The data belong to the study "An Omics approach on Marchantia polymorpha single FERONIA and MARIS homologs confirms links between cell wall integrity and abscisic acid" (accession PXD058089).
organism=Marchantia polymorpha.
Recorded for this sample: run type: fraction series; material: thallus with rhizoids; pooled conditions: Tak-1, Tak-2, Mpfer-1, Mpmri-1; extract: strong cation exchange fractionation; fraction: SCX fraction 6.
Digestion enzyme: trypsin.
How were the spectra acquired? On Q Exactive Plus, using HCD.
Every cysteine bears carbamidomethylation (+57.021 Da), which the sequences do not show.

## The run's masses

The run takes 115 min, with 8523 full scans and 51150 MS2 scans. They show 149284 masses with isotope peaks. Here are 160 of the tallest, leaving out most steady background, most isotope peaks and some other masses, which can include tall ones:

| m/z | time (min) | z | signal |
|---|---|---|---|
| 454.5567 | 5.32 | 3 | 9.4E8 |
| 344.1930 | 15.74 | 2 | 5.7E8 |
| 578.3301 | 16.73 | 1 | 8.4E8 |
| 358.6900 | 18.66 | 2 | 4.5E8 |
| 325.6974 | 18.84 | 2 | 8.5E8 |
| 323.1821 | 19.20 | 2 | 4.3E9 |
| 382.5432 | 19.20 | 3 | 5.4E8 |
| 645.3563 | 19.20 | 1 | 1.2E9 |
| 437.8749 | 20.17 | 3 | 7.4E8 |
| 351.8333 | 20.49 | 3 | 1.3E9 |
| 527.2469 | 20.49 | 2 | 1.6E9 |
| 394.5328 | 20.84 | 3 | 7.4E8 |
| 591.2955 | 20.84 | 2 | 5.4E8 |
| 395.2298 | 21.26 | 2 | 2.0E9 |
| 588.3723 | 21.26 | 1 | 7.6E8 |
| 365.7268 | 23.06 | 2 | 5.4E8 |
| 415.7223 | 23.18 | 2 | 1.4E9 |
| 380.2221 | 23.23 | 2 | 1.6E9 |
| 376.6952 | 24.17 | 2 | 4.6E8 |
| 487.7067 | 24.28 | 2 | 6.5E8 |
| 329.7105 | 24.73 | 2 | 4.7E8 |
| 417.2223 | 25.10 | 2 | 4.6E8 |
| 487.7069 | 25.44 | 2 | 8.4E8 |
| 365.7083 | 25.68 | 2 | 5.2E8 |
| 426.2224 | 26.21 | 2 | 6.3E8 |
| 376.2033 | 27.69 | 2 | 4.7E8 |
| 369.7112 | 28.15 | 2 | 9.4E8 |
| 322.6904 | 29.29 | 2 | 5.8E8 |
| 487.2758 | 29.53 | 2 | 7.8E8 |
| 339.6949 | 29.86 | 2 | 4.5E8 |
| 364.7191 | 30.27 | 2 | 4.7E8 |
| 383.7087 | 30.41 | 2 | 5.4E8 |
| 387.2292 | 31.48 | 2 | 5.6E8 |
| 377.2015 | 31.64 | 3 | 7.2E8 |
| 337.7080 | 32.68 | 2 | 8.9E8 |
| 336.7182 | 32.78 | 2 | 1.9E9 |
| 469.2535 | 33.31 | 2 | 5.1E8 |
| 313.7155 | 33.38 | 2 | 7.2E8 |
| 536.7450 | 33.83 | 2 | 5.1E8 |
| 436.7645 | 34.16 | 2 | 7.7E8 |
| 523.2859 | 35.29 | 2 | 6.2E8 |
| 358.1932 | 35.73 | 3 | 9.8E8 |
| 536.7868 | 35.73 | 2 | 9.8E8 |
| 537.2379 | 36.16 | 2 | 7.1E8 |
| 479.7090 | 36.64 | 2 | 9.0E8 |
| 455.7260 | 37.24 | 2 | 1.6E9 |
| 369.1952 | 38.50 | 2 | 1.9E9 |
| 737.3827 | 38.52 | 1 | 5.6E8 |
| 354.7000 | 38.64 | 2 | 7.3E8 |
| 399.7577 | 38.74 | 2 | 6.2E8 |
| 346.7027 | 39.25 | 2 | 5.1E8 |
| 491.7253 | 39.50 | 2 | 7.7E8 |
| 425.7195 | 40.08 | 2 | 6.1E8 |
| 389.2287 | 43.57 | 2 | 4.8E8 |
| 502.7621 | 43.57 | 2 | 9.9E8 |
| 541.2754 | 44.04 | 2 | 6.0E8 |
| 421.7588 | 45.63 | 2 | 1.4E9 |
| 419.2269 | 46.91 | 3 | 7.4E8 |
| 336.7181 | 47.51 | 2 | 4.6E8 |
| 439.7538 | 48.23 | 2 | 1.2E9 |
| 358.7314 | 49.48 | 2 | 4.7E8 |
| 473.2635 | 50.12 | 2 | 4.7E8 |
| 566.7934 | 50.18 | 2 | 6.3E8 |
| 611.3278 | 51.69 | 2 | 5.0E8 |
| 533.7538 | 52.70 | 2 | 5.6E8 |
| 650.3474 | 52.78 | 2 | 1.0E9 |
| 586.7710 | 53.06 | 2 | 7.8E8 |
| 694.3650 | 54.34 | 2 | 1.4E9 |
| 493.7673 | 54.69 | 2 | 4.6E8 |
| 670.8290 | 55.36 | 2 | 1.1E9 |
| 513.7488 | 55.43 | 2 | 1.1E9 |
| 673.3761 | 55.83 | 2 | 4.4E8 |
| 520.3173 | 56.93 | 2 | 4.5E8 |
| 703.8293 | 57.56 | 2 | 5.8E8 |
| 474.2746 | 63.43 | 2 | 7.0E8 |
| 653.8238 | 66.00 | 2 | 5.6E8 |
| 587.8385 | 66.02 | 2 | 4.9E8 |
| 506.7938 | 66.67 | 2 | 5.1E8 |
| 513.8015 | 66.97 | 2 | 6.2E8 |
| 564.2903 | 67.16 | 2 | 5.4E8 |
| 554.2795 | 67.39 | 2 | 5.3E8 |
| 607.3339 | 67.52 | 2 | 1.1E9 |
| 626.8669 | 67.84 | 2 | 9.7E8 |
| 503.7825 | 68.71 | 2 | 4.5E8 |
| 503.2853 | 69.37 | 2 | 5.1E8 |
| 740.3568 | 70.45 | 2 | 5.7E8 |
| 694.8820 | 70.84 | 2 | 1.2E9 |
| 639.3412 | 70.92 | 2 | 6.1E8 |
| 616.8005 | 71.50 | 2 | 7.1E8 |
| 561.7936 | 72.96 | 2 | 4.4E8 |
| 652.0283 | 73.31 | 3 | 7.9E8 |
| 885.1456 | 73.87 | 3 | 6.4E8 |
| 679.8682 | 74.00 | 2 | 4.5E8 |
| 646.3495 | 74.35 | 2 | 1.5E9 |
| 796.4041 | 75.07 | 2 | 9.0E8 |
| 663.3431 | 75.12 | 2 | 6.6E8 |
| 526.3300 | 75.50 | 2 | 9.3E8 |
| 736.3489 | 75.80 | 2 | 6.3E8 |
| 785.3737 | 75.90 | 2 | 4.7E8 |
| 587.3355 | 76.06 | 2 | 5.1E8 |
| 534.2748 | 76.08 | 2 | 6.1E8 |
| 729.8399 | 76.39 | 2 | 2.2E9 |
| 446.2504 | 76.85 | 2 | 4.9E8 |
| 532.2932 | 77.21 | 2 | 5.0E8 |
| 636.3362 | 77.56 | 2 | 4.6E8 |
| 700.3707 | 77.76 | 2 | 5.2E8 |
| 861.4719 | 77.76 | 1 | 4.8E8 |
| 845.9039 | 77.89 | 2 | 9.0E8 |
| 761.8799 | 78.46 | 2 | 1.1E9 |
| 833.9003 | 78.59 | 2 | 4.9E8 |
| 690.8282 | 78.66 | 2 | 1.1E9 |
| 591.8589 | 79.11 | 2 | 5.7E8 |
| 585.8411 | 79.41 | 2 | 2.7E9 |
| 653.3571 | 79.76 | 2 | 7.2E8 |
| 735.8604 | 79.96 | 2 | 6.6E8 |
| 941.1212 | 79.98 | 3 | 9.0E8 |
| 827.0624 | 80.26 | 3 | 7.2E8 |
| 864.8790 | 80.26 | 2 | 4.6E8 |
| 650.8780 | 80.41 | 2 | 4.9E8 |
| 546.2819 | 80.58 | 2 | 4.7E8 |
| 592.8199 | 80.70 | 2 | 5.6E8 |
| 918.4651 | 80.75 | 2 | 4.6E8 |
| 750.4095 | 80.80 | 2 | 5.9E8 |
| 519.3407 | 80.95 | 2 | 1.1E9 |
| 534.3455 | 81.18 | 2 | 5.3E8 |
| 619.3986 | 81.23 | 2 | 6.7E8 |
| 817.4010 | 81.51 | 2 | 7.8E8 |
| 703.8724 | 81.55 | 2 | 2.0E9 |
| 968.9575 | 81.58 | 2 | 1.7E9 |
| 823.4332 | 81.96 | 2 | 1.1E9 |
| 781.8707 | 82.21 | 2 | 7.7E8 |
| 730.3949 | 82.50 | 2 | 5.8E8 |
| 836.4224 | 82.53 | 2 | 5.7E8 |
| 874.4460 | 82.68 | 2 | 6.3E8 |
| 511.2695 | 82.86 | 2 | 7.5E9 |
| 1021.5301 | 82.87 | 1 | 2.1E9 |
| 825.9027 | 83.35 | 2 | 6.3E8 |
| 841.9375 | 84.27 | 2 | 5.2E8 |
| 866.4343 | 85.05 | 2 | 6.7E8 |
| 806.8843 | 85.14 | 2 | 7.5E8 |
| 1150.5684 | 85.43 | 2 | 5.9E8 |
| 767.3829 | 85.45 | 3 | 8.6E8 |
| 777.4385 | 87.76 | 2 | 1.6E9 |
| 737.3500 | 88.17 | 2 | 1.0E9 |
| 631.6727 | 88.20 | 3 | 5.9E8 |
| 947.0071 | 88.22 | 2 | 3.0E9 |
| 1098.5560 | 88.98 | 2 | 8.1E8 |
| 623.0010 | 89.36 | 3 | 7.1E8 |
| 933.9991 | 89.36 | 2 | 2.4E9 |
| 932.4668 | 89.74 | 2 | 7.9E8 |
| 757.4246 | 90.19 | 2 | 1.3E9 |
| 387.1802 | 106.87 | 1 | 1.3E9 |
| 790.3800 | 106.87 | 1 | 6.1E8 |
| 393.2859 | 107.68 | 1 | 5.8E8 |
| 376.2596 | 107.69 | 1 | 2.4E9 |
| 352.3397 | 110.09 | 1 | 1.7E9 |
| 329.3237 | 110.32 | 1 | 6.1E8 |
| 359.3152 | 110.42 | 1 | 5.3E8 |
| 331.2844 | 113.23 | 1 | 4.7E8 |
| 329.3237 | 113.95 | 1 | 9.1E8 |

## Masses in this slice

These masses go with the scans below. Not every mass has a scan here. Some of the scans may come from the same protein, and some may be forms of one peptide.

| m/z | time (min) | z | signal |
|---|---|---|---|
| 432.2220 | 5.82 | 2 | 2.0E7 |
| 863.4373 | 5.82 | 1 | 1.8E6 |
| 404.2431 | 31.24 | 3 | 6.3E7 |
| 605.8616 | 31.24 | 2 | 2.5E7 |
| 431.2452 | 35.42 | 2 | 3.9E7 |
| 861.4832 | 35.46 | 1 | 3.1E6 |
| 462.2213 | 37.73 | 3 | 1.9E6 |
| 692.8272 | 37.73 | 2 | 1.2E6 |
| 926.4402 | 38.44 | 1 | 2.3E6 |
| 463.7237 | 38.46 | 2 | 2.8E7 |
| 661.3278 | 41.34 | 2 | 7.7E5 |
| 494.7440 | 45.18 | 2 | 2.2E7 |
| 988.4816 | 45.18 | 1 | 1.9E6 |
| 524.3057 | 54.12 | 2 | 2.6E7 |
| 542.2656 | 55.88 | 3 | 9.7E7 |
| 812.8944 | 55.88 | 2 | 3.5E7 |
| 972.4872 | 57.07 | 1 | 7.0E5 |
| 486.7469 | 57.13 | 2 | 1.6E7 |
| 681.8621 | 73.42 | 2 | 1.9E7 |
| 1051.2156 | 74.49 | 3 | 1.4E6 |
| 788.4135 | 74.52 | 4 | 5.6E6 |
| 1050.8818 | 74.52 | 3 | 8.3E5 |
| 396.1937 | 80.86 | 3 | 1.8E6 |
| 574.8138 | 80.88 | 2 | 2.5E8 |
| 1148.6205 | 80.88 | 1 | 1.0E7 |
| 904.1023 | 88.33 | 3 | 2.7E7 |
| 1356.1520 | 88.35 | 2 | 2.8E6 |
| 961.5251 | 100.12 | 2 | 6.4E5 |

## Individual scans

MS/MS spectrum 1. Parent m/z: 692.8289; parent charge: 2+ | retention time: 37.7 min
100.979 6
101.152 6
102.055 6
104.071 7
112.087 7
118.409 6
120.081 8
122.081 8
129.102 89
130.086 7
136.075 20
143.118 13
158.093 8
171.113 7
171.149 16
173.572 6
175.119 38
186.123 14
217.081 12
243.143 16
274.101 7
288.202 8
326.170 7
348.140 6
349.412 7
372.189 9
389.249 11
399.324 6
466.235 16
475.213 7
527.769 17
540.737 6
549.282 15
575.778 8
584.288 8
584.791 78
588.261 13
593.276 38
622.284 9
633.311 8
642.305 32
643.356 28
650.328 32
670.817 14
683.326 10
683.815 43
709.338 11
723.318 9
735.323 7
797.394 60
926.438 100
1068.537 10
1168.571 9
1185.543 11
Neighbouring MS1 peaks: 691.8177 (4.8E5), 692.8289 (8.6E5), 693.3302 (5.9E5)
Ion assignments: 102.055 [imm(E)]; 112.087 [imm(R-17)]; 120.081 [imm(F)]; 158.093 [y1-17]; 175.119 [y1]; 186.123 [internal GK]; 217.081 [b2]; 243.143 [internal GGK]; 274.101 [b3]; 288.202 [y2]; 372.189 [internal GGKE]; 389.249 [y3]; 527.769 [y8^2]; 549.282 [y4]; 584.791 [y10^2]; 588.261 [b6]; 642.305 [y11^2]; 650.328 [y5]; 683.815 [precursor-18^2]; 735.323 [b7]; 797.394 [y6]; 926.438 [y7]; 1168.571 [y10]
Likeliest peptide: TDGGKEFTCTLR (very high, 99%)

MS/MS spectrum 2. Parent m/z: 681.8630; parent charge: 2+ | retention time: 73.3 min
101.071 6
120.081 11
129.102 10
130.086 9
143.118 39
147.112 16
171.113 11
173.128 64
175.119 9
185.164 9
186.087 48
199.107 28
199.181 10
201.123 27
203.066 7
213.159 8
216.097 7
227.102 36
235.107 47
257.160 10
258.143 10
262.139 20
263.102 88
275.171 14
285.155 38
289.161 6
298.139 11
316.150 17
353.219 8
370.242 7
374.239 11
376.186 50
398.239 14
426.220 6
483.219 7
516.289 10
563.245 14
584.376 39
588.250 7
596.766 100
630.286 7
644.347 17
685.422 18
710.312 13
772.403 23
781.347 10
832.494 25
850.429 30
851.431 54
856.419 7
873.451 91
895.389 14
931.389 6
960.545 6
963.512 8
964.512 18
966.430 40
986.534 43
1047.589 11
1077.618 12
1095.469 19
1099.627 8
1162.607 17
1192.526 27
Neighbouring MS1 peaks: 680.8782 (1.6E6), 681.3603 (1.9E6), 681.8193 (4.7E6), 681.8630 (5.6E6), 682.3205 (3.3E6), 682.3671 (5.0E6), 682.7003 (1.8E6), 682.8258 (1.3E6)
Ion assignments: 101.071 [imm(Q)]; 120.081 [imm(F)]; 129.102 [y1-18]; 130.086 [y1-17]; 147.112 [y1]; 173.128 [a2]; 201.123 [b2]; 257.160 [y2-18]; 258.143 [y2-17]; 275.171 [y2]; 298.139 [b3-18]; 316.150 [b3]; 374.239 [y3]; 584.376 [y5]; 685.422 [y6]; 832.494 [y7]; 960.545 [y8]; 1047.589 [y9]; 1162.607 [y10]
Likeliest peptide: SLDSQFTPLVQK (high, 90%)
Probably co-isolated: AVPEANAFWDDK/2 at m/z 681.82, with 171.113 [b2]; 262.139 [y2]; 563.245 [y4]; 710.312 [y5]; 781.347 [y6]; 895.389 [y7]; 966.430 [y8]; 1095.469 [y9]; 1192.526 [y10]

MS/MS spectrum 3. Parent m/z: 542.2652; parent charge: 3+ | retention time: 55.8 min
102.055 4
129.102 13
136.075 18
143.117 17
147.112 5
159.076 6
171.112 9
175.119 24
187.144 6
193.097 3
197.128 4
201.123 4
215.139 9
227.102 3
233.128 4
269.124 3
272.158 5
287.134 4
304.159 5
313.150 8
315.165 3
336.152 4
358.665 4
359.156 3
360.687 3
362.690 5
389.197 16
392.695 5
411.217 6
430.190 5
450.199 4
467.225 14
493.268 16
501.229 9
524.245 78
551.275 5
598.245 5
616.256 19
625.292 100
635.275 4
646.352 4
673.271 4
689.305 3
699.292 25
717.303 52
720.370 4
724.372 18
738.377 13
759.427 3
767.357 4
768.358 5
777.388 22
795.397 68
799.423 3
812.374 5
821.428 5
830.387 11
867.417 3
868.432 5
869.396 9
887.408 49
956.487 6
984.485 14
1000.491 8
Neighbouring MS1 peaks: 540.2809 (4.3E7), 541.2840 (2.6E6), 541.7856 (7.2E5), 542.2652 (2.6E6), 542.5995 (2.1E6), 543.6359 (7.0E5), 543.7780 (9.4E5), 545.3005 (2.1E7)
Ion assignments: 102.055 [imm(E)]; 136.075 [imm(Y)]; 143.117 [internal LG-28]; 159.076 [internal TG]; 171.112 [internal LG]; 175.119 [y1]; 187.144 [internal TL-28]; 197.128 [internal TL-18]; 215.139 [internal TL]; 272.158 [internal TLG]; 287.134 [y2-17]; 304.159 [y2]; 313.150 [y5^2]; 315.165 [b3]; 359.156 [b7^2]; 360.687 [y6-18^2]; 389.197 [y7-18^2]; 430.190 [b4]; 450.199 [y3-17]; 467.225 [y3]; 501.229 [b5]; 524.245 [y4]; 551.275 [b11^2]; 598.245 [b6-18]; 616.256 [b6]; 625.292 [y5]; 689.305 [a7]; 699.292 [b7-18]; 717.303 [b7]; 720.370 [y6-18]; 738.377 [y6]; 777.388 [y7-18]; 795.397 [y7]; 812.374 [b8-18]; 830.387 [b8]; 869.396 [b9-18]; 887.408 [b9]; 1000.491 [b10]
Likeliest peptide: KGEDADTLGLTGYER (very high, 99%)

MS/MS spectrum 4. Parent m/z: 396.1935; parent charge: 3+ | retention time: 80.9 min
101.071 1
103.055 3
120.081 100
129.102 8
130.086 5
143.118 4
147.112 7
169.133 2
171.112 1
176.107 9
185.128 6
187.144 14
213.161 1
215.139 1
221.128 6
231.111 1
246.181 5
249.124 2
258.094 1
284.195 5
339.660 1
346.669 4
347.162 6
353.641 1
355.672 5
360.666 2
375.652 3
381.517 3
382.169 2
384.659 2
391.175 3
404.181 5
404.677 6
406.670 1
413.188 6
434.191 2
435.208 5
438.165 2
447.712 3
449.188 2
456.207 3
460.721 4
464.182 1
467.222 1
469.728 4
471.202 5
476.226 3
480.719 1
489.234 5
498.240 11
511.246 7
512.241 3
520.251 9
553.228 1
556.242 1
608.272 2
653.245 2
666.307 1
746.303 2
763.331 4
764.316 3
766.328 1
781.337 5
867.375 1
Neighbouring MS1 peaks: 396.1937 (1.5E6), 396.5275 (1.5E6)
Ion assignments: 120.081 [imm(F)]; 129.102 [y1-18]; 130.086 [y1-17]; 147.112 [y1]; 187.144 [internal TI-28]; 215.139 [internal TI]; 221.128 [a2]; 231.111 [b2-18]; 246.181 [y2]; 249.124 [b2]; 346.669 [y6-18^2]; 347.162 [y6-17^2]; 355.672 [y6^2]; 404.181 [y7-18^2]; 404.677 [y7-17^2]; 413.188 [y7^2]; 460.721 [y8-18^2]; 469.728 [y8^2]; 511.246 [y9-18^2]; 520.251 [y9^2]
Likeliest peptide: FTIDLPTDVK, carrying a calcium ion in place of two protons (+37.947 Da) at an undetermined site (high, 90%)

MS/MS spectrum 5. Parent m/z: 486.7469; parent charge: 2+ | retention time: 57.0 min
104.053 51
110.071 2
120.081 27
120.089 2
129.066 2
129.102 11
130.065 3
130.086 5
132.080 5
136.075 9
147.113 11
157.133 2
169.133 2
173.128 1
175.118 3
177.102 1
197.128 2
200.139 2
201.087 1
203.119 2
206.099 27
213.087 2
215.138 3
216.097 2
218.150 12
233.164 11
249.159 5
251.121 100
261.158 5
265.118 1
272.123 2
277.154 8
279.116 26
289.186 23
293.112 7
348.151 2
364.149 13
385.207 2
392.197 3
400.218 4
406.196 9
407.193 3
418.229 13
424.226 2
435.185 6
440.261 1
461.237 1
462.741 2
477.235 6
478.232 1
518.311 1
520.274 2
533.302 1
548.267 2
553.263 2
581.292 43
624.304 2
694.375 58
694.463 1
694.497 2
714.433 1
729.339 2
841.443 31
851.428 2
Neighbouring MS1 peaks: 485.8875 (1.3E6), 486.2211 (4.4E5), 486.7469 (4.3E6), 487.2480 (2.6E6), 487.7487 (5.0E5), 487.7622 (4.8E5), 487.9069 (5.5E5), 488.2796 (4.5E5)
Ion assignments: 104.053 [imm(M)]; 120.081 [imm(F)]; 129.102 [y1-18]; 130.086 [y1-17]; 136.075 [imm(Y)]; 147.113 [y1]; 200.139 [y2-18]; 201.087 [internal EA]; 218.150 [y2]; 233.164 [internal FI-28]; 249.159 [internal IY-28]; 251.121 [a2]; 261.158 [internal FI]; 265.118 [internal YE-28]; 272.123 [internal EAA]; 277.154 [internal IY]; 279.116 [b2]; 289.186 [y3]; 293.112 [internal YE]; 364.149 [internal YEA]; 392.197 [b3]; 400.218 [y4-18]; 406.196 [internal IYE]; 418.229 [y4]; 424.226 [internal FIY]; 435.185 [internal YEAA]; 477.235 [internal IYEA]; 478.232 [precursor-17^2]; 553.263 [internal FIYE]; 581.292 [y5]; 694.375 [y6]; 841.443 [y7]
Likeliest peptide: MFIYEAAK (very high, 99%)

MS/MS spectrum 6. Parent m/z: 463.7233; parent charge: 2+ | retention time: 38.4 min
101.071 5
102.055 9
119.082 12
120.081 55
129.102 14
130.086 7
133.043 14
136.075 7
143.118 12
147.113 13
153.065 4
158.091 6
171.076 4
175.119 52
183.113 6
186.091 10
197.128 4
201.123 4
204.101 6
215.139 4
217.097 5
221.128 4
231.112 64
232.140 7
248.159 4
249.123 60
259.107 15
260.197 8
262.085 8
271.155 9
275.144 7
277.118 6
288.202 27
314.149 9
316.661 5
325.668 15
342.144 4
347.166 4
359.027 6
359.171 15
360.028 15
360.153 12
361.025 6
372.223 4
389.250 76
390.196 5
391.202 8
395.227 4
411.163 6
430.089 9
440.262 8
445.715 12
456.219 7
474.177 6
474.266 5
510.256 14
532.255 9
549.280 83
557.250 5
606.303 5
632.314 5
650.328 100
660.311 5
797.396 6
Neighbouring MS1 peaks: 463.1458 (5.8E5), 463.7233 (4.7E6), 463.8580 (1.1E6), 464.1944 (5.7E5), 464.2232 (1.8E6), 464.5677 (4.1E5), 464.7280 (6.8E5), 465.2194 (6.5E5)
Compared with scan 1, this peptide measures about 458.21 Da lighter. Shared peaks include that scan's y1, y2, y3, y4, y5 and y6. Moved by the same mass: scan 1's b7 to 277.118 (b2 here).
Ion assignments: 102.055 [a1]; 120.081 [imm(F)]; 133.043 [imm(C(cam))]; 158.091 [y1-17]; 175.119 [y1]; 197.128 [internal TL-18]; 215.139 [internal TL]; 249.123 [a2]; 259.107 [b2-18]; 262.085 [internal TC]; 275.144 [y4^2]; 277.118 [b2]; 288.202 [y2]; 316.661 [y5-18^2]; 325.668 [y5^2]; 360.153 [b3-18]; 372.223 [y3-17]; 389.250 [y3]; 390.196 [y6-18^2]; 532.255 [y4-17]; 549.280 [y4]; 632.314 [y5-18]; 650.328 [y5]; 797.396 [y6]
Likeliest peptide: EFTCTLR (very high, 99%)

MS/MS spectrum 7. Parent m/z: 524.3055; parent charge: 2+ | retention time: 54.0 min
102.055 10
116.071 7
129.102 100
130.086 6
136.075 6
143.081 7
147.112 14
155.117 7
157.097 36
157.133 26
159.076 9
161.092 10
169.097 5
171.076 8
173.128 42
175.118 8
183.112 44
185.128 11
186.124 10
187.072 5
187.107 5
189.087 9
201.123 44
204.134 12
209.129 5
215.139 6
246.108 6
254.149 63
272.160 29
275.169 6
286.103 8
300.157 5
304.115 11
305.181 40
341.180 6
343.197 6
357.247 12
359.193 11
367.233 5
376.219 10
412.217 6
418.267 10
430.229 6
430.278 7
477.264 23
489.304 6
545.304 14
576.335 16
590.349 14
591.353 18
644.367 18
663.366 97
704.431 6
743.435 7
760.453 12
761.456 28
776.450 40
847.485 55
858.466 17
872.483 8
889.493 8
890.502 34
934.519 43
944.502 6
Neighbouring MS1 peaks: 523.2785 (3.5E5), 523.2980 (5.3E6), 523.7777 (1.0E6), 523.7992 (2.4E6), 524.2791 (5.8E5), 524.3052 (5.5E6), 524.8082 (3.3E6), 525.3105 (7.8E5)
Ion assignments: 129.102 [y1-18]; 130.086 [y1-17]; 147.112 [y1]; 157.133 [internal AI-28]; 159.076 [internal SA]; 173.128 [a2]; 183.112 [b2-18]; 185.128 [internal AI]; 186.124 [y2-18]; 187.107 [y2-17]; 201.123 [b2]; 204.134 [y2]; 215.139 [internal IT]; 246.108 [internal SSA]; 254.149 [b3-18]; 272.160 [b3]; 305.181 [y3]; 343.197 [internal AITG]; 359.193 [internal SAIS]; 367.233 [b4-18]; 418.267 [y4]; 489.304 [y5]; 576.335 [y6]; 663.366 [y7]; 743.435 [b8]; 776.450 [y8]; 847.485 [y9]; 934.519 [y10]
Likeliest peptide: LSAISSAITGK (very high, 99%)

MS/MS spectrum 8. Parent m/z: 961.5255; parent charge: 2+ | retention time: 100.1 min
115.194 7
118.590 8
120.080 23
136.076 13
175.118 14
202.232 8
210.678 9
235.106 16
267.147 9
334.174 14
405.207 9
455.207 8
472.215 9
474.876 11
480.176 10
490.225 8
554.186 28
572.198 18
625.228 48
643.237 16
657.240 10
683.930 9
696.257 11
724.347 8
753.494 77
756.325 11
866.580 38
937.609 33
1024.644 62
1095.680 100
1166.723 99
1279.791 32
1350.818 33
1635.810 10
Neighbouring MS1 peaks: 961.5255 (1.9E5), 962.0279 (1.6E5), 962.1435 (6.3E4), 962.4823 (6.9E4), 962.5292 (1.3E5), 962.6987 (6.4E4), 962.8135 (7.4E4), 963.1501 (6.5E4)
Ion assignments: no ion series assigned
Likeliest peptide: unknown

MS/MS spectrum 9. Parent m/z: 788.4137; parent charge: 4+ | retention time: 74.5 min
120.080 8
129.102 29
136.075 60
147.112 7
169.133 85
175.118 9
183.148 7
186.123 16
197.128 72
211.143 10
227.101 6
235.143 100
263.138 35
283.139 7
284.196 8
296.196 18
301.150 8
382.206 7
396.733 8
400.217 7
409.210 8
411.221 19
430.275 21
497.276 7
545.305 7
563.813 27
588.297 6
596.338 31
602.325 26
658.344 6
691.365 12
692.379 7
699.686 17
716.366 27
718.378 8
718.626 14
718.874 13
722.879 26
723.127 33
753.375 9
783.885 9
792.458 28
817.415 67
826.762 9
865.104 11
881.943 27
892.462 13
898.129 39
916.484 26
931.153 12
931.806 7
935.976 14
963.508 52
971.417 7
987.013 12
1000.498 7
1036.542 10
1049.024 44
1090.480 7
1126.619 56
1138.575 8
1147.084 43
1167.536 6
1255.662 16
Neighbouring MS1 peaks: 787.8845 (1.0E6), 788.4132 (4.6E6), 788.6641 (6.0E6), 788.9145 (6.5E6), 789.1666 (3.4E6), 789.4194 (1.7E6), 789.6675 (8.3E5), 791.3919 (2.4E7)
Ion assignments: 136.075 [imm(Y)]; 169.133 [internal VP-28]; 175.118 [y1]; 183.148 [internal PL-28]; 186.123 [internal GK]; 197.128 [internal VP]; 211.143 [internal PL]; 227.101 [internal PE]; 235.143 [a2]; 263.138 [b2]; 296.196 [internal VPV]; 301.150 [internal DGK]; 400.217 [internal VDGK]; 409.210 [y8^2]; 411.221 [internal PVVD]; 430.275 [y4]; 545.305 [y5]; 563.813 [y11^2]; 596.338 [internal PVVDGK]; 602.325 [y6]; 692.379 [y13^2]; 699.686 [y20^3]; 716.366 [y7]; 722.879 [y28^4]; 723.127 [y28^4 iso1]; 817.415 [y8]; 826.762 [y24^3]; 865.104 [y25^3]; 898.129 [y26^3]; 916.484 [y9]; 931.153 [y27^3]; 935.976 [y18^2]; 963.508 [y28^3]; 1000.498 [y19^2]; 1049.024 [y20^2]; 1126.619 [y11]; 1138.575 [y22-17^2]; 1147.084 [y22^2]; 1255.662 [y12]
Likeliest peptide: YVPVVDGKPVPEGTEAEKEPLVTNGDALAR (very high, 99%)

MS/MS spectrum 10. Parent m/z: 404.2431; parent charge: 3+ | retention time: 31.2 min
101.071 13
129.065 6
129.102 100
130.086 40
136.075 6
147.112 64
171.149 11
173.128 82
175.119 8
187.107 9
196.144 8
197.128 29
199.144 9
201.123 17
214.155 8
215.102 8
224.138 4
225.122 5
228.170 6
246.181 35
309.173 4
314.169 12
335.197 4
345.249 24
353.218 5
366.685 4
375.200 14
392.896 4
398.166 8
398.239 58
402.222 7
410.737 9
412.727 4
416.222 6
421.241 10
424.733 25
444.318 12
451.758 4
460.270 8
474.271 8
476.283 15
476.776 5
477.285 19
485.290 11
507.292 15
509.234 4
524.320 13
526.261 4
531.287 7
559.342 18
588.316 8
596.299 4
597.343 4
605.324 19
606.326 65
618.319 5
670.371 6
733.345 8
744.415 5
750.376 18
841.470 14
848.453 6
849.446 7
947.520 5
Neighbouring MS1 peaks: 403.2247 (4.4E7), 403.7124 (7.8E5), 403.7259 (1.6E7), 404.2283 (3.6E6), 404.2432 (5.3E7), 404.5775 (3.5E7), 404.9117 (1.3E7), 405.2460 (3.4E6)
Ion assignments: 101.071 [a1]; 129.102 [y1-18]; 130.086 [y1-17]; 147.112 [y1]; 171.149 [internal VV-28]; 173.128 [y3^2]; 187.107 [internal DV-28]; 199.144 [internal VV]; 214.155 [a2]; 215.102 [internal DV]; 224.138 [b2-18]; 225.122 [b2-17]; 228.170 [y2-18]; 246.181 [y2]; 314.169 [internal DVV]; 335.197 [y6-18^2]; 345.249 [y3]; 353.218 [b3-17]; 375.200 [b7-18^2]; 398.166 [internal PGQD]; 398.239 [precursor-18^3]; 412.727 [y8-17^2]; 421.241 [y8^2]; 424.733 [b8-18^2]; 444.318 [y4]; 474.271 [b9-18^2]; 476.283 [y9-18^2]; 476.776 [y9-17^2]; 485.290 [y9^2]; 507.292 [b5-17]; 524.320 [b5]; 559.342 [y5]; 596.299 [internal PGQDVV]; 670.371 [y6-17]; 744.415 [y7]; 750.376 [b7-17]; 841.470 [y8]; 848.453 [b8-18]; 849.446 [b8-17]; 947.520 [b9-18]
Likeliest peptide: QIKPGQDVVVK (very high, 99%)

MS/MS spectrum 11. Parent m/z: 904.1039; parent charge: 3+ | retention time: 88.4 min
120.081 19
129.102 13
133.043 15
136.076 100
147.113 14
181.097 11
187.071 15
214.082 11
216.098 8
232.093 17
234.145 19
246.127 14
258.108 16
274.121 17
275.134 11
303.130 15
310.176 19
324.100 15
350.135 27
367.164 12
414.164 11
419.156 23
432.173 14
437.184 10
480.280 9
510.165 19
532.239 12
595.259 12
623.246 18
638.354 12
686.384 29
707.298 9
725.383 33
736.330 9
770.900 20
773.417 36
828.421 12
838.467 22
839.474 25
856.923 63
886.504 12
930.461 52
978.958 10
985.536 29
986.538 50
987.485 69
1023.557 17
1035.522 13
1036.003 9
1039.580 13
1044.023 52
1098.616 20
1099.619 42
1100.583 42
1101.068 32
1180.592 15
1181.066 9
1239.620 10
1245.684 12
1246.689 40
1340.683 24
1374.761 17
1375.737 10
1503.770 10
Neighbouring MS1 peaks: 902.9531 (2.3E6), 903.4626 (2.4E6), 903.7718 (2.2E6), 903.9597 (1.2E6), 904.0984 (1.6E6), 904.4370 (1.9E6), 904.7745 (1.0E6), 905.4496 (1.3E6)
Ion assignments: 120.081 [imm(F)]; 129.102 [y1-18]; 133.043 [imm(C(cam))]; 136.076 [imm(Y)]; 147.113 [y1]; 187.071 [b2]; 234.145 [y2]; 246.127 [internal CL-28]; 274.121 [internal CL]; 324.100 [internal YC]; 350.135 [b3]; 437.184 [internal YCL]; 510.165 [b4]; 595.259 [a5]; 623.246 [b5]; 686.384 [y7]; 736.330 [b6]; 770.900 [y15^2]; 773.417 [y8]; 828.421 [y16^2]; 856.923 [y17^2]; 886.504 [y9]; 930.461 [y18^2]; 978.958 [y19-17^2]; 987.485 [y19^2]; 1023.557 [y10]; 1035.522 [y20-17^2]; 1044.023 [y20^2]; 1180.592 [y22^2]; 1239.620 [y12]; 1340.683 [y13]
Likeliest peptide: DAYCLLNFGDSITTDHISPAGNISK selected as M+1 (very high, 99%)

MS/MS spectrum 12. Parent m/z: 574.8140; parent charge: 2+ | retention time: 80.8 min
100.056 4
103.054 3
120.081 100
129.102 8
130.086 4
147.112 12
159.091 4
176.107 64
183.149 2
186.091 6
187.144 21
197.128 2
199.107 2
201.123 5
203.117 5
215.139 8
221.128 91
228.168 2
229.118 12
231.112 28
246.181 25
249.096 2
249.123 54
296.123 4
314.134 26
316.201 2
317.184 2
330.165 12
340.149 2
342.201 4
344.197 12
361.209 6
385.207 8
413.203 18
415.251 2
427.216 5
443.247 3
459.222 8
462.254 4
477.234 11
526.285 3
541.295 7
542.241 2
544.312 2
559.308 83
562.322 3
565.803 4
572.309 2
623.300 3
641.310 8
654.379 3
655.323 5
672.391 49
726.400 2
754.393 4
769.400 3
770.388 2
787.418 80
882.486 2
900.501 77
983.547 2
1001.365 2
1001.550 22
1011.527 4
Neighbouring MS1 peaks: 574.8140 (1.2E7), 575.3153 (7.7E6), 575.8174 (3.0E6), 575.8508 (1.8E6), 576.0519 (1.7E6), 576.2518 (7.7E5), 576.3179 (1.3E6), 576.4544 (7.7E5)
Compared with scan 4, this peptide measures about 37.95 Da lighter. The peaks in common include that scan's b2, y1 and y2.
Ion assignments: 120.081 [imm(F)]; 129.102 [y1-18]; 130.086 [y1-17]; 147.112 [y1]; 187.144 [internal TI-28]; 197.128 [internal TI-18]; 199.107 [internal PT]; 201.123 [internal ID-28]; 215.139 [internal TI]; 221.128 [a2]; 228.168 [y2-18]; 229.118 [internal ID]; 231.112 [b2-18]; 246.181 [y2]; 249.123 [b2]; 296.123 [internal PTD-18]; 314.134 [internal PTD]; 330.165 [internal TID]; 342.201 [internal IDL]; 344.197 [b3-18]; 361.209 [y3]; 385.207 [y7-18^2]; 413.203 [internal PTDV]; 427.216 [internal DLPT]; 443.247 [internal TIDL]; 459.222 [b4-18]; 462.254 [y4]; 477.234 [b4]; 541.295 [y5-18]; 559.308 [y5]; 565.803 [precursor-18^2]; 572.309 [b5-18]; 654.379 [y6-18]; 672.391 [y6]; 769.400 [y7-18]; 770.388 [y7-17]; 787.418 [y7]; 882.486 [y8-18]; 900.501 [y8]; 983.547 [y9-18]; 1001.550 [y9]
Likeliest peptide: FTIDLPTDVK (very high, 99%)

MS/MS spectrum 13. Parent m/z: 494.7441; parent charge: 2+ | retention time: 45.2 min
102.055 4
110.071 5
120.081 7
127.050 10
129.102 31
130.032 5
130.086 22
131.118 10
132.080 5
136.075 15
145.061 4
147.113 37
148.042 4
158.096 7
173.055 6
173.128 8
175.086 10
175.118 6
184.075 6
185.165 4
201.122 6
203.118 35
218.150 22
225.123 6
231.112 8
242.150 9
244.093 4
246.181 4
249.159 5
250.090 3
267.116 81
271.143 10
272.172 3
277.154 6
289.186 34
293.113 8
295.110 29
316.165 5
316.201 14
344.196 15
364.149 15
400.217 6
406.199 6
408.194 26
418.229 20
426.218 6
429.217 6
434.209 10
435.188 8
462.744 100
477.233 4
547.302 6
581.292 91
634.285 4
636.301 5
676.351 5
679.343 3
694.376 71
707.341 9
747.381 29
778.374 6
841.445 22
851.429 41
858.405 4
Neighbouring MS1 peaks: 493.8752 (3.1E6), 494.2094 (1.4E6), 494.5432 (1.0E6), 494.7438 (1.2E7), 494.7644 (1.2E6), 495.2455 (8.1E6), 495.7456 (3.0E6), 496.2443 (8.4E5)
Relative to scan 5, the neutral mass is about 15.99 Da heavier. The peaks in common include that scan's y1, y2, y3, y4, y5, y6 and y7. Shifted by that mass: scan 5's b2 to 295.110, b3 to 408.194.
Ion assignments: 102.055 [imm(E)]; 120.081 [imm(F)]; 129.102 [y1-18]; 130.086 [y1-17]; 136.075 [imm(Y)]; 147.113 [y1]; 201.122 [y2-17]; 218.150 [y2]; 231.112 [b2-64]; 249.159 [internal IY-28]; 267.116 [a2]; 277.154 [internal IY]; 289.186 [y3]; 293.113 [internal YE]; 295.110 [b2]; 344.196 [b3-64]; 364.149 [internal YEA]; 400.217 [y4-18]; 406.199 [internal IYE]; 408.194 [b3]; 418.229 [y4]; 435.188 [internal YEAA]; 462.744 [precursor-64^2]; 477.233 [internal IYEA]; 581.292 [y5]; 636.301 [b5-64]; 694.376 [y6]; 707.341 [b6-64]; 778.374 [b7-64]; 841.445 [y7]
Likeliest peptide: M[Oxidation]FIYEAAK (very high, 99%)

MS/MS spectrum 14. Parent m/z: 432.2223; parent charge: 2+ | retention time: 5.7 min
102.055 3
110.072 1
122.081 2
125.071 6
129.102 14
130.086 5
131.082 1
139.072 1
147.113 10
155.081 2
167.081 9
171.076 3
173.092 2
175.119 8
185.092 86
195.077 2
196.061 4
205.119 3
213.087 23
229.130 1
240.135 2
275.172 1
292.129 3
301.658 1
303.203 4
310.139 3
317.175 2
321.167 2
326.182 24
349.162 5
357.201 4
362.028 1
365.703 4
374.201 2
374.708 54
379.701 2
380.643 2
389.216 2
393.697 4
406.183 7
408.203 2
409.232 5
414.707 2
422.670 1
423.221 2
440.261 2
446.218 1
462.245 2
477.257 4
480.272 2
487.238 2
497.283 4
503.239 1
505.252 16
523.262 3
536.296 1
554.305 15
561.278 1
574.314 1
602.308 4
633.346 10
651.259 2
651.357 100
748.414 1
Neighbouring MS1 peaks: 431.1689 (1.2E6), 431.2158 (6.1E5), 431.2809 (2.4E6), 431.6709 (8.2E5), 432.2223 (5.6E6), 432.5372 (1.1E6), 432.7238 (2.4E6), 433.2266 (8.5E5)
Ion assignments: 110.072 [imm(H)]; 129.102 [y1-18]; 130.086 [y1-17]; 147.113 [y1]; 155.081 [internal PG]; 185.092 [a2]; 195.077 [b2-18]; 213.087 [b2]; 292.129 [b3-18]; 303.203 [y3]; 310.139 [b3]; 326.182 [y7^2]; 349.162 [internal PGGH]; 374.708 [y8^2]; 406.183 [internal PGGHG]; 423.221 [precursor-18^2]; 440.261 [y4]; 497.283 [y5]; 503.239 [internal PPGGHG]; 505.252 [internal PGGHGV]; 554.305 [y6]; 651.357 [y7]; 748.414 [y8]
Likeliest peptide: DPPGGHGVK (very high, 99%)

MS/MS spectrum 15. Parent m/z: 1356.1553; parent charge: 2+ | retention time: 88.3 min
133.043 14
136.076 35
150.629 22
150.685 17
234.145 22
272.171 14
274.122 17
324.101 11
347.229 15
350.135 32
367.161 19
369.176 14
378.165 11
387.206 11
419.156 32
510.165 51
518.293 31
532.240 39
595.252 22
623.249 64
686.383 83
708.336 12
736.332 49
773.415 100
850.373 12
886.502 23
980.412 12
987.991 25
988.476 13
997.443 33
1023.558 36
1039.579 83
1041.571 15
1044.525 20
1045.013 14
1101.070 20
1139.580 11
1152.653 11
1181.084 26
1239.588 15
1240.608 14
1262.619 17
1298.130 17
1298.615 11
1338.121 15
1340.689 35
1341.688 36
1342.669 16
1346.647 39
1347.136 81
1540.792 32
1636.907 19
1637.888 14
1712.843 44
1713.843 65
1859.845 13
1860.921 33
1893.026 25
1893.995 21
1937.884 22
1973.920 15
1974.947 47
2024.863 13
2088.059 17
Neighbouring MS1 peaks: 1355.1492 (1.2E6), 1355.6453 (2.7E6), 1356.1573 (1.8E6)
Ion assignments: 133.043 [imm(C(cam))]; 136.076 [imm(Y)]; 234.145 [y2]; 274.122 [internal CL]; 324.101 [internal YC]; 347.229 [y3]; 350.135 [b3]; 387.206 [internal CLL]; 510.165 [b4]; 518.293 [y5]; 595.252 [a5]; 623.249 [b5]; 686.383 [y7]; 708.336 [a6]; 736.332 [b6]; 773.415 [y8]; 850.373 [b7]; 886.502 [y9]; 980.412 [b8-17]; 997.443 [b8]; 1023.558 [y10]; 1340.689 [y13]; 1341.688 [y13 iso1]; 1540.792 [y15]; 1712.843 [y17]; 1713.843 [y17 iso1]
Likeliest peptide: DAYCLLNFGDSITTDHISPAGNISK selected as M+2 (high, 85%); alternatively DAYCLLN[Deamidated]FGDSITTDHISPAGNISK selected as M+1 (very low, 10%)
The extra dalton could be deamidation or an isotope peak.

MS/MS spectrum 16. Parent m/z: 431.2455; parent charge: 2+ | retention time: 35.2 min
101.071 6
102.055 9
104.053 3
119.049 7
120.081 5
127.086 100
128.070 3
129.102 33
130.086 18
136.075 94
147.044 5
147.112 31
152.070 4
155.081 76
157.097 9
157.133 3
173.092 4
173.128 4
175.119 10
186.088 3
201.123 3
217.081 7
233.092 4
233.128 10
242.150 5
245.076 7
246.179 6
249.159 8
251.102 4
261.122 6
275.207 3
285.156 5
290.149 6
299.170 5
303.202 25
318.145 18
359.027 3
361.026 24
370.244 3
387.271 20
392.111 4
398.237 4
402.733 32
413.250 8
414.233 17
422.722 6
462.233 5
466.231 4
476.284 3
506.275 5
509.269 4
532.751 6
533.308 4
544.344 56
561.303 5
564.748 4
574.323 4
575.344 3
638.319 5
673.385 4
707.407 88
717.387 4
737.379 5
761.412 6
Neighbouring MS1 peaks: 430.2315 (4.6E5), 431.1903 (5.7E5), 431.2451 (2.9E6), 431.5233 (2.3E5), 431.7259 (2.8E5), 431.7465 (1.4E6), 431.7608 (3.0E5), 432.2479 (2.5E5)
Ion assignments: 101.071 [imm(Q)]; 127.086 [a2]; 129.102 [y1-18]; 130.086 [y1-17]; 136.075 [imm(Y)]; 147.112 [y1]; 155.081 [b2]; 157.097 [internal GV]; 186.088 [internal QG]; 233.128 [internal PY-28]; 242.150 [internal LQ]; 246.179 [y2]; 261.122 [internal PY]; 285.156 [internal QGV]; 290.149 [a3]; 299.170 [internal LQG]; 303.202 [y3]; 318.145 [b3]; 398.237 [internal LQGV]; 402.733 [y7^2]; 413.250 [y4-18]; 414.233 [y4-17]; 462.233 [internal YLQG]; 544.344 [y5]; 707.407 [y6]
Likeliest peptide: GPYLQGVK (very high, 99%)

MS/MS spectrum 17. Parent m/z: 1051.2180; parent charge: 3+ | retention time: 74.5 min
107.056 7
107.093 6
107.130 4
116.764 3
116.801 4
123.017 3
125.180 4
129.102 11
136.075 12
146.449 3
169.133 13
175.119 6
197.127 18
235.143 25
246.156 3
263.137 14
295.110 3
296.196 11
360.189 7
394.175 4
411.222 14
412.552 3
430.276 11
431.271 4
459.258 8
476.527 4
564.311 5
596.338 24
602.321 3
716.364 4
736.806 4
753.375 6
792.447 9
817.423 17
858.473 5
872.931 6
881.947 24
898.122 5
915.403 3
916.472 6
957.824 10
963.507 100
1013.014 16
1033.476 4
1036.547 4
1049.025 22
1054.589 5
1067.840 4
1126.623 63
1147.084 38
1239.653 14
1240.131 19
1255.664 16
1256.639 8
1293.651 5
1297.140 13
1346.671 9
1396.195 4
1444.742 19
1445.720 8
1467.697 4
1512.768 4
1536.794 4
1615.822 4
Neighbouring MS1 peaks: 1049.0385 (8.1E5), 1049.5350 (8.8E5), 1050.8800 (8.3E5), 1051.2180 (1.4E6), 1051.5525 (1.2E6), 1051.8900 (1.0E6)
Ion assignments: 136.075 [imm(Y)]; 169.133 [internal VP-28]; 175.119 [y1]; 197.127 [internal VP]; 235.143 [a2]; 246.156 [y2]; 263.137 [b2]; 296.196 [internal VPV]; 360.189 [b3]; 411.222 [internal PVVD]; 430.276 [y4]; 459.258 [b4]; 596.338 [internal PVVDGK]; 602.321 [y6]; 716.364 [y7]; 817.423 [y8]; 858.473 [b8]; 916.472 [y9]; 963.507 [y28^3]; 1013.014 [b19^2]; 1049.025 [y20^2]; 1054.589 [b10]; 1126.623 [y11]; 1147.084 [y22^2]; 1239.653 [y24^2]; 1255.664 [y12]; 1297.140 [y25^2]; 1346.671 [y26^2]; 1444.742 [y28^2]
Likeliest peptide: YVPVVDGKPVPEGTEAEKEPLVTNGDALAR selected as M+1 (very high, 99%)

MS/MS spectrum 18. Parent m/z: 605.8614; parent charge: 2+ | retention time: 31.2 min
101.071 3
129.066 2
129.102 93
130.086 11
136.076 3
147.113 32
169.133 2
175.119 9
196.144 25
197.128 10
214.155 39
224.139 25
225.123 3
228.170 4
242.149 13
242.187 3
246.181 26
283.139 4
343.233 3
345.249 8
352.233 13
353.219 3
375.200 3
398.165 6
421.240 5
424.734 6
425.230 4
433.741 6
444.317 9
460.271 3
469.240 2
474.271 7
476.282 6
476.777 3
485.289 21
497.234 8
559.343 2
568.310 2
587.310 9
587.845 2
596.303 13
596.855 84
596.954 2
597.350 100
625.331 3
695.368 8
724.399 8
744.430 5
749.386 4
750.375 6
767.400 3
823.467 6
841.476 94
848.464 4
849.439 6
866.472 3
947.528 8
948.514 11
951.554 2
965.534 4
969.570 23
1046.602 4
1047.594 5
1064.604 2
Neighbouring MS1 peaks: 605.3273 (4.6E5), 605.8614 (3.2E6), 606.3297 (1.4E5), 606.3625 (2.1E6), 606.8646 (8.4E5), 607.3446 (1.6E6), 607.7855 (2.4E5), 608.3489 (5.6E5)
Same neutral mass as scan 10, at another charge and at about the same time. The peaks in common include scan 10's y2, y3, y4, y5, y7, y8, y8^2 and y9^2.
Ion assignments: 101.071 [a1]; 129.102 [y1-18]; 130.086 [y1-17]; 147.113 [y1]; 214.155 [a2]; 224.139 [b2-18]; 225.123 [b2-17]; 228.170 [y2-18]; 242.149 [b2]; 242.187 [internal IK]; 246.181 [y2]; 283.139 [internal PGQ]; 345.249 [y3]; 352.233 [b3-18]; 353.219 [b3-17]; 375.200 [b7-18^2]; 398.165 [internal PGQD]; 421.240 [y8^2]; 424.734 [b8-18^2]; 425.230 [b8-17^2]; 433.741 [b8^2]; 444.317 [y4]; 474.271 [b9-18^2]; 476.282 [y9-18^2]; 476.777 [y9-17^2]; 485.289 [y9^2]; 497.234 [internal PGQDV]; 559.343 [y5]; 596.303 [internal PGQDVV]; 596.855 [precursor-18^2]; 597.350 [precursor-17^2]; 744.430 [y7]; 749.386 [b7-18]; 750.375 [b7-17]; 767.400 [b7]; 823.467 [y8-18]; 841.476 [y8]; 848.464 [b8-18]; 849.439 [b8-17]; 866.472 [b8]; 947.528 [b9-18]; 948.514 [b9-17]; 951.554 [y9-18]; 965.534 [b9]; 969.570 [y9]; 1046.602 [b10-18]; 1064.604 [b10]
Likeliest peptide: QIKPGQDVVVK (very high, 99%)

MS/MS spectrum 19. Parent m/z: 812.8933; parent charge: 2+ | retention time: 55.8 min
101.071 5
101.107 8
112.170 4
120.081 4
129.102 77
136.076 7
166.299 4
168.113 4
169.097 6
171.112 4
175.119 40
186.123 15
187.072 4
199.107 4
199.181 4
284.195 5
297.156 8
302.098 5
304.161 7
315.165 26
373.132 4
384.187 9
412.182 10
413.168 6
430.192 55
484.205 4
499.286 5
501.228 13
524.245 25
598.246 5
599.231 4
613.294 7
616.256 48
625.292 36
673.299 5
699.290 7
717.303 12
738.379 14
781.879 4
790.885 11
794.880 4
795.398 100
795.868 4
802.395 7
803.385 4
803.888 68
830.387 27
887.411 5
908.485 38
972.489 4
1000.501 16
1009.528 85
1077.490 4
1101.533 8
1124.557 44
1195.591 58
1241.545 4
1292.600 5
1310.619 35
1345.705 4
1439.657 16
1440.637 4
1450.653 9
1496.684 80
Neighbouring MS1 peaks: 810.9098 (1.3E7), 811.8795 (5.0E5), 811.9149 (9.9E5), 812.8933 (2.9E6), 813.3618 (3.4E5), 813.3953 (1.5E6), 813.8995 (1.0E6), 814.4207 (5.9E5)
The same neutral mass as scan 3, at another charge and at about the same time. Recurring here: that scan's b9, b10, y1, y2, y4, y5, y6 and y7.
Ion assignments: 101.107 [a1]; 136.076 [imm(Y)]; 168.113 [b2-18]; 169.097 [b2-17]; 171.112 [internal LG]; 175.119 [y1]; 186.123 [b2]; 187.072 [internal GE]; 284.195 [internal LGL]; 297.156 [b3-18]; 302.098 [internal GED]; 304.161 [y2]; 315.165 [b3]; 373.132 [internal GEDA]; 412.182 [b4-18]; 413.168 [b4-17]; 430.192 [b4]; 484.205 [b5-17]; 501.228 [b5]; 524.245 [y4]; 598.246 [b6-18]; 599.231 [b6-17]; 616.256 [b6]; 625.292 [y5]; 699.290 [b7-18]; 717.303 [b7]; 738.379 [y6]; 795.398 [y7]; 802.395 [a8]; 803.888 [precursor-18^2]; 830.387 [b8]; 887.411 [b9]; 908.485 [y8]; 1000.501 [b10]; 1009.528 [y9]; 1101.533 [b11]; 1124.557 [y10]; 1195.591 [y11]; 1292.600 [y12-18]; 1310.619 [y12]; 1439.657 [y13]; 1450.653 [b14]; 1496.684 [y14]
Likeliest peptide: KGEDADTLGLTGYER (very high, 99%)

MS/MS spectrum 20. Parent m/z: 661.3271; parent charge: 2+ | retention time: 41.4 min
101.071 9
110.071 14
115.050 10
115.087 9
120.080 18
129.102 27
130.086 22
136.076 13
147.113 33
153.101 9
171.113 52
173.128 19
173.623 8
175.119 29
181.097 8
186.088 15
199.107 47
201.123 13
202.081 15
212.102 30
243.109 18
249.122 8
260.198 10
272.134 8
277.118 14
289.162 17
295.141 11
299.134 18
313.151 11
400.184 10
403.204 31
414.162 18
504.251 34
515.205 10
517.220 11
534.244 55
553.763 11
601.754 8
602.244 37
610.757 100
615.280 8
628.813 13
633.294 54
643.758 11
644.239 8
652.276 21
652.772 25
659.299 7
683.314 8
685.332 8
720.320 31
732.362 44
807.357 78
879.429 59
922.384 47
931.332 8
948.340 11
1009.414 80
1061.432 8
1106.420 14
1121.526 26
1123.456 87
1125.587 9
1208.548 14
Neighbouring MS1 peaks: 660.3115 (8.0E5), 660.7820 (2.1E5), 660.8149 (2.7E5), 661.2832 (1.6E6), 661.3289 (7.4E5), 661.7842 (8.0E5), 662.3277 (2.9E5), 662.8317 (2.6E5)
Ion assignments: 101.071 [imm(Q)]; 120.080 [imm(F)]; 173.128 [a2]; 175.119 [y1]; 201.123 [b2]; 202.081 [internal SGG]; 243.109 [internal GGQ]; 272.134 [y2-17]; 289.162 [y2]; 504.251 [y4]; 615.280 [y5-18]; 633.294 [y5]; 732.362 [y6]; 879.429 [y7]; 1121.526 [y10]
Likeliest peptide: LSGGQFVESQNR (very high, 99%)
Probably co-isolated: TPNSDSWMNNR/2 at m/z 661.28, with 199.107 [b2]; 313.151 [b3]; 400.184 [b4]; 403.204 [y3]; 515.205 [b5]; 534.244 [y4]; 602.244 [b6]; 720.320 [y5]; 807.357 [y6]; 922.384 [y7]; 1009.414 [y8]; 1123.456 [y9]

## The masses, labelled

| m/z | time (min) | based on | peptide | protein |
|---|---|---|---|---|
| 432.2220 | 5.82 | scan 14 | DPPGGHGVK | aconitate hydratase (A0A176WHX0) |
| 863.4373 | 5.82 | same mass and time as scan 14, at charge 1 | DPPGGHGVK | aconitate hydratase (A0A176WHX0) |
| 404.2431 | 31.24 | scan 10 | QIKPGQDVVVK | aconitate hydratase (A0A176WHX0) |
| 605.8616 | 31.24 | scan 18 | QIKPGQDVVVK | aconitate hydratase (A0A176WHX0) |
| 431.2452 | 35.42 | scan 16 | GPYLQGVK | aconitate hydratase (A0A176WHX0) |
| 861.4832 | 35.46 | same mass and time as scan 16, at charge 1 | GPYLQGVK | aconitate hydratase (A0A176WHX0) |
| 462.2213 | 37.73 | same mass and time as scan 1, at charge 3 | TDGGKEFTCTLR | aconitate hydratase (A0A176WHX0) |
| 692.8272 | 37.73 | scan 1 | TDGGKEFTCTLR | aconitate hydratase (A0A176WHX0) |
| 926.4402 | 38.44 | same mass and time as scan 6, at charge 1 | EFTCTLR | aconitate hydratase (A0A176WHX0) |
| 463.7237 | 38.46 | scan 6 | EFTCTLR | aconitate hydratase (A0A176WHX0) |
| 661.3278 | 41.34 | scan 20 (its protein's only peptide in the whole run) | LSGGQFVESQNR | a variant or close relative of Bulb-type lectin domain-containing protein (A0AAF6BZ24) (rests on one peptide) |
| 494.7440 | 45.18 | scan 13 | M[Oxidation]FIYEAAK | aconitate hydratase (A0A176WHX0) |
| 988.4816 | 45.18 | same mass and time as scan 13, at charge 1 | M[Oxidation]FIYEAAK | aconitate hydratase (A0A176WHX0) |
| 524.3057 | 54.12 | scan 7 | LSAISSAITGK | ADP,ATP carrier protein (A0A176VMV4) |
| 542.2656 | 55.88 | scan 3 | KGEDADTLGLTGYER | aconitate hydratase (A0A176WHX0) |
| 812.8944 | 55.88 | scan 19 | KGEDADTLGLTGYER | aconitate hydratase (A0A176WHX0) |
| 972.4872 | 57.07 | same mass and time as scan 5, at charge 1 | MFIYEAAK | aconitate hydratase (A0A176WHX0) |
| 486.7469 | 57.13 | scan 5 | MFIYEAAK | aconitate hydratase (A0A176WHX0) |
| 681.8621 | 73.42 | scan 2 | SLDSQFTPLVQK | ADP,ATP carrier protein (A0A176VMV4) |
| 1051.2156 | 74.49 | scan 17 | YVPVVDGKPVPEGTEAEKEPLVTNGDALAR selected as M+1 | ADP,ATP carrier protein (A0A176VMV4) |
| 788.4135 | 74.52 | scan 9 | YVPVVDGKPVPEGTEAEKEPLVTNGDALAR | ADP,ATP carrier protein (A0A176VMV4) |
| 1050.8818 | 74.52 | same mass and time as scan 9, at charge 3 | YVPVVDGKPVPEGTEAEKEPLVTNGDALAR | ADP,ATP carrier protein (A0A176VMV4) |
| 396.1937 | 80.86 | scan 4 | FTIDLPTDVK with a calcium ion in place of two protons (+37.947 Da); the site is not settled | aconitate hydratase (A0A176WHX0) |
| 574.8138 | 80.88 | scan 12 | FTIDLPTDVK | aconitate hydratase (A0A176WHX0) |
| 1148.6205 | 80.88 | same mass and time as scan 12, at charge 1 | FTIDLPTDVK | aconitate hydratase (A0A176WHX0) |
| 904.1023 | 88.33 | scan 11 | DAYCLLNFGDSITTDHISPAGNISK selected as M+1 | aconitate hydratase (A0A176WHX0) |
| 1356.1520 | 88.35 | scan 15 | DAYCLLNFGDSITTDHISPAGNISK selected as M+2 | aconitate hydratase (A0A176WHX0) |
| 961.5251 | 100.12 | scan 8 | unknown | - |

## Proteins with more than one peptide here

- Scans 1, 3, 4, 5, 6, 10, 11, 12, 13, 14, 15, 16, 18 and 19: 9 peptides of aconitate hydratase (AXG93_1409s1050, A0A176WHX0). These scans cover residues 893-926, 989-996, 1025-1032 and 1059-1106 of its 1132 residues.
- Scans 2, 7, 9 and 17: 3 peptides of ADP,ATP carrier protein (AXG93_3491s1200, A0A176VMV4). These scans cover residues 610-621, 632-642 and 667-696 of its 716 residues.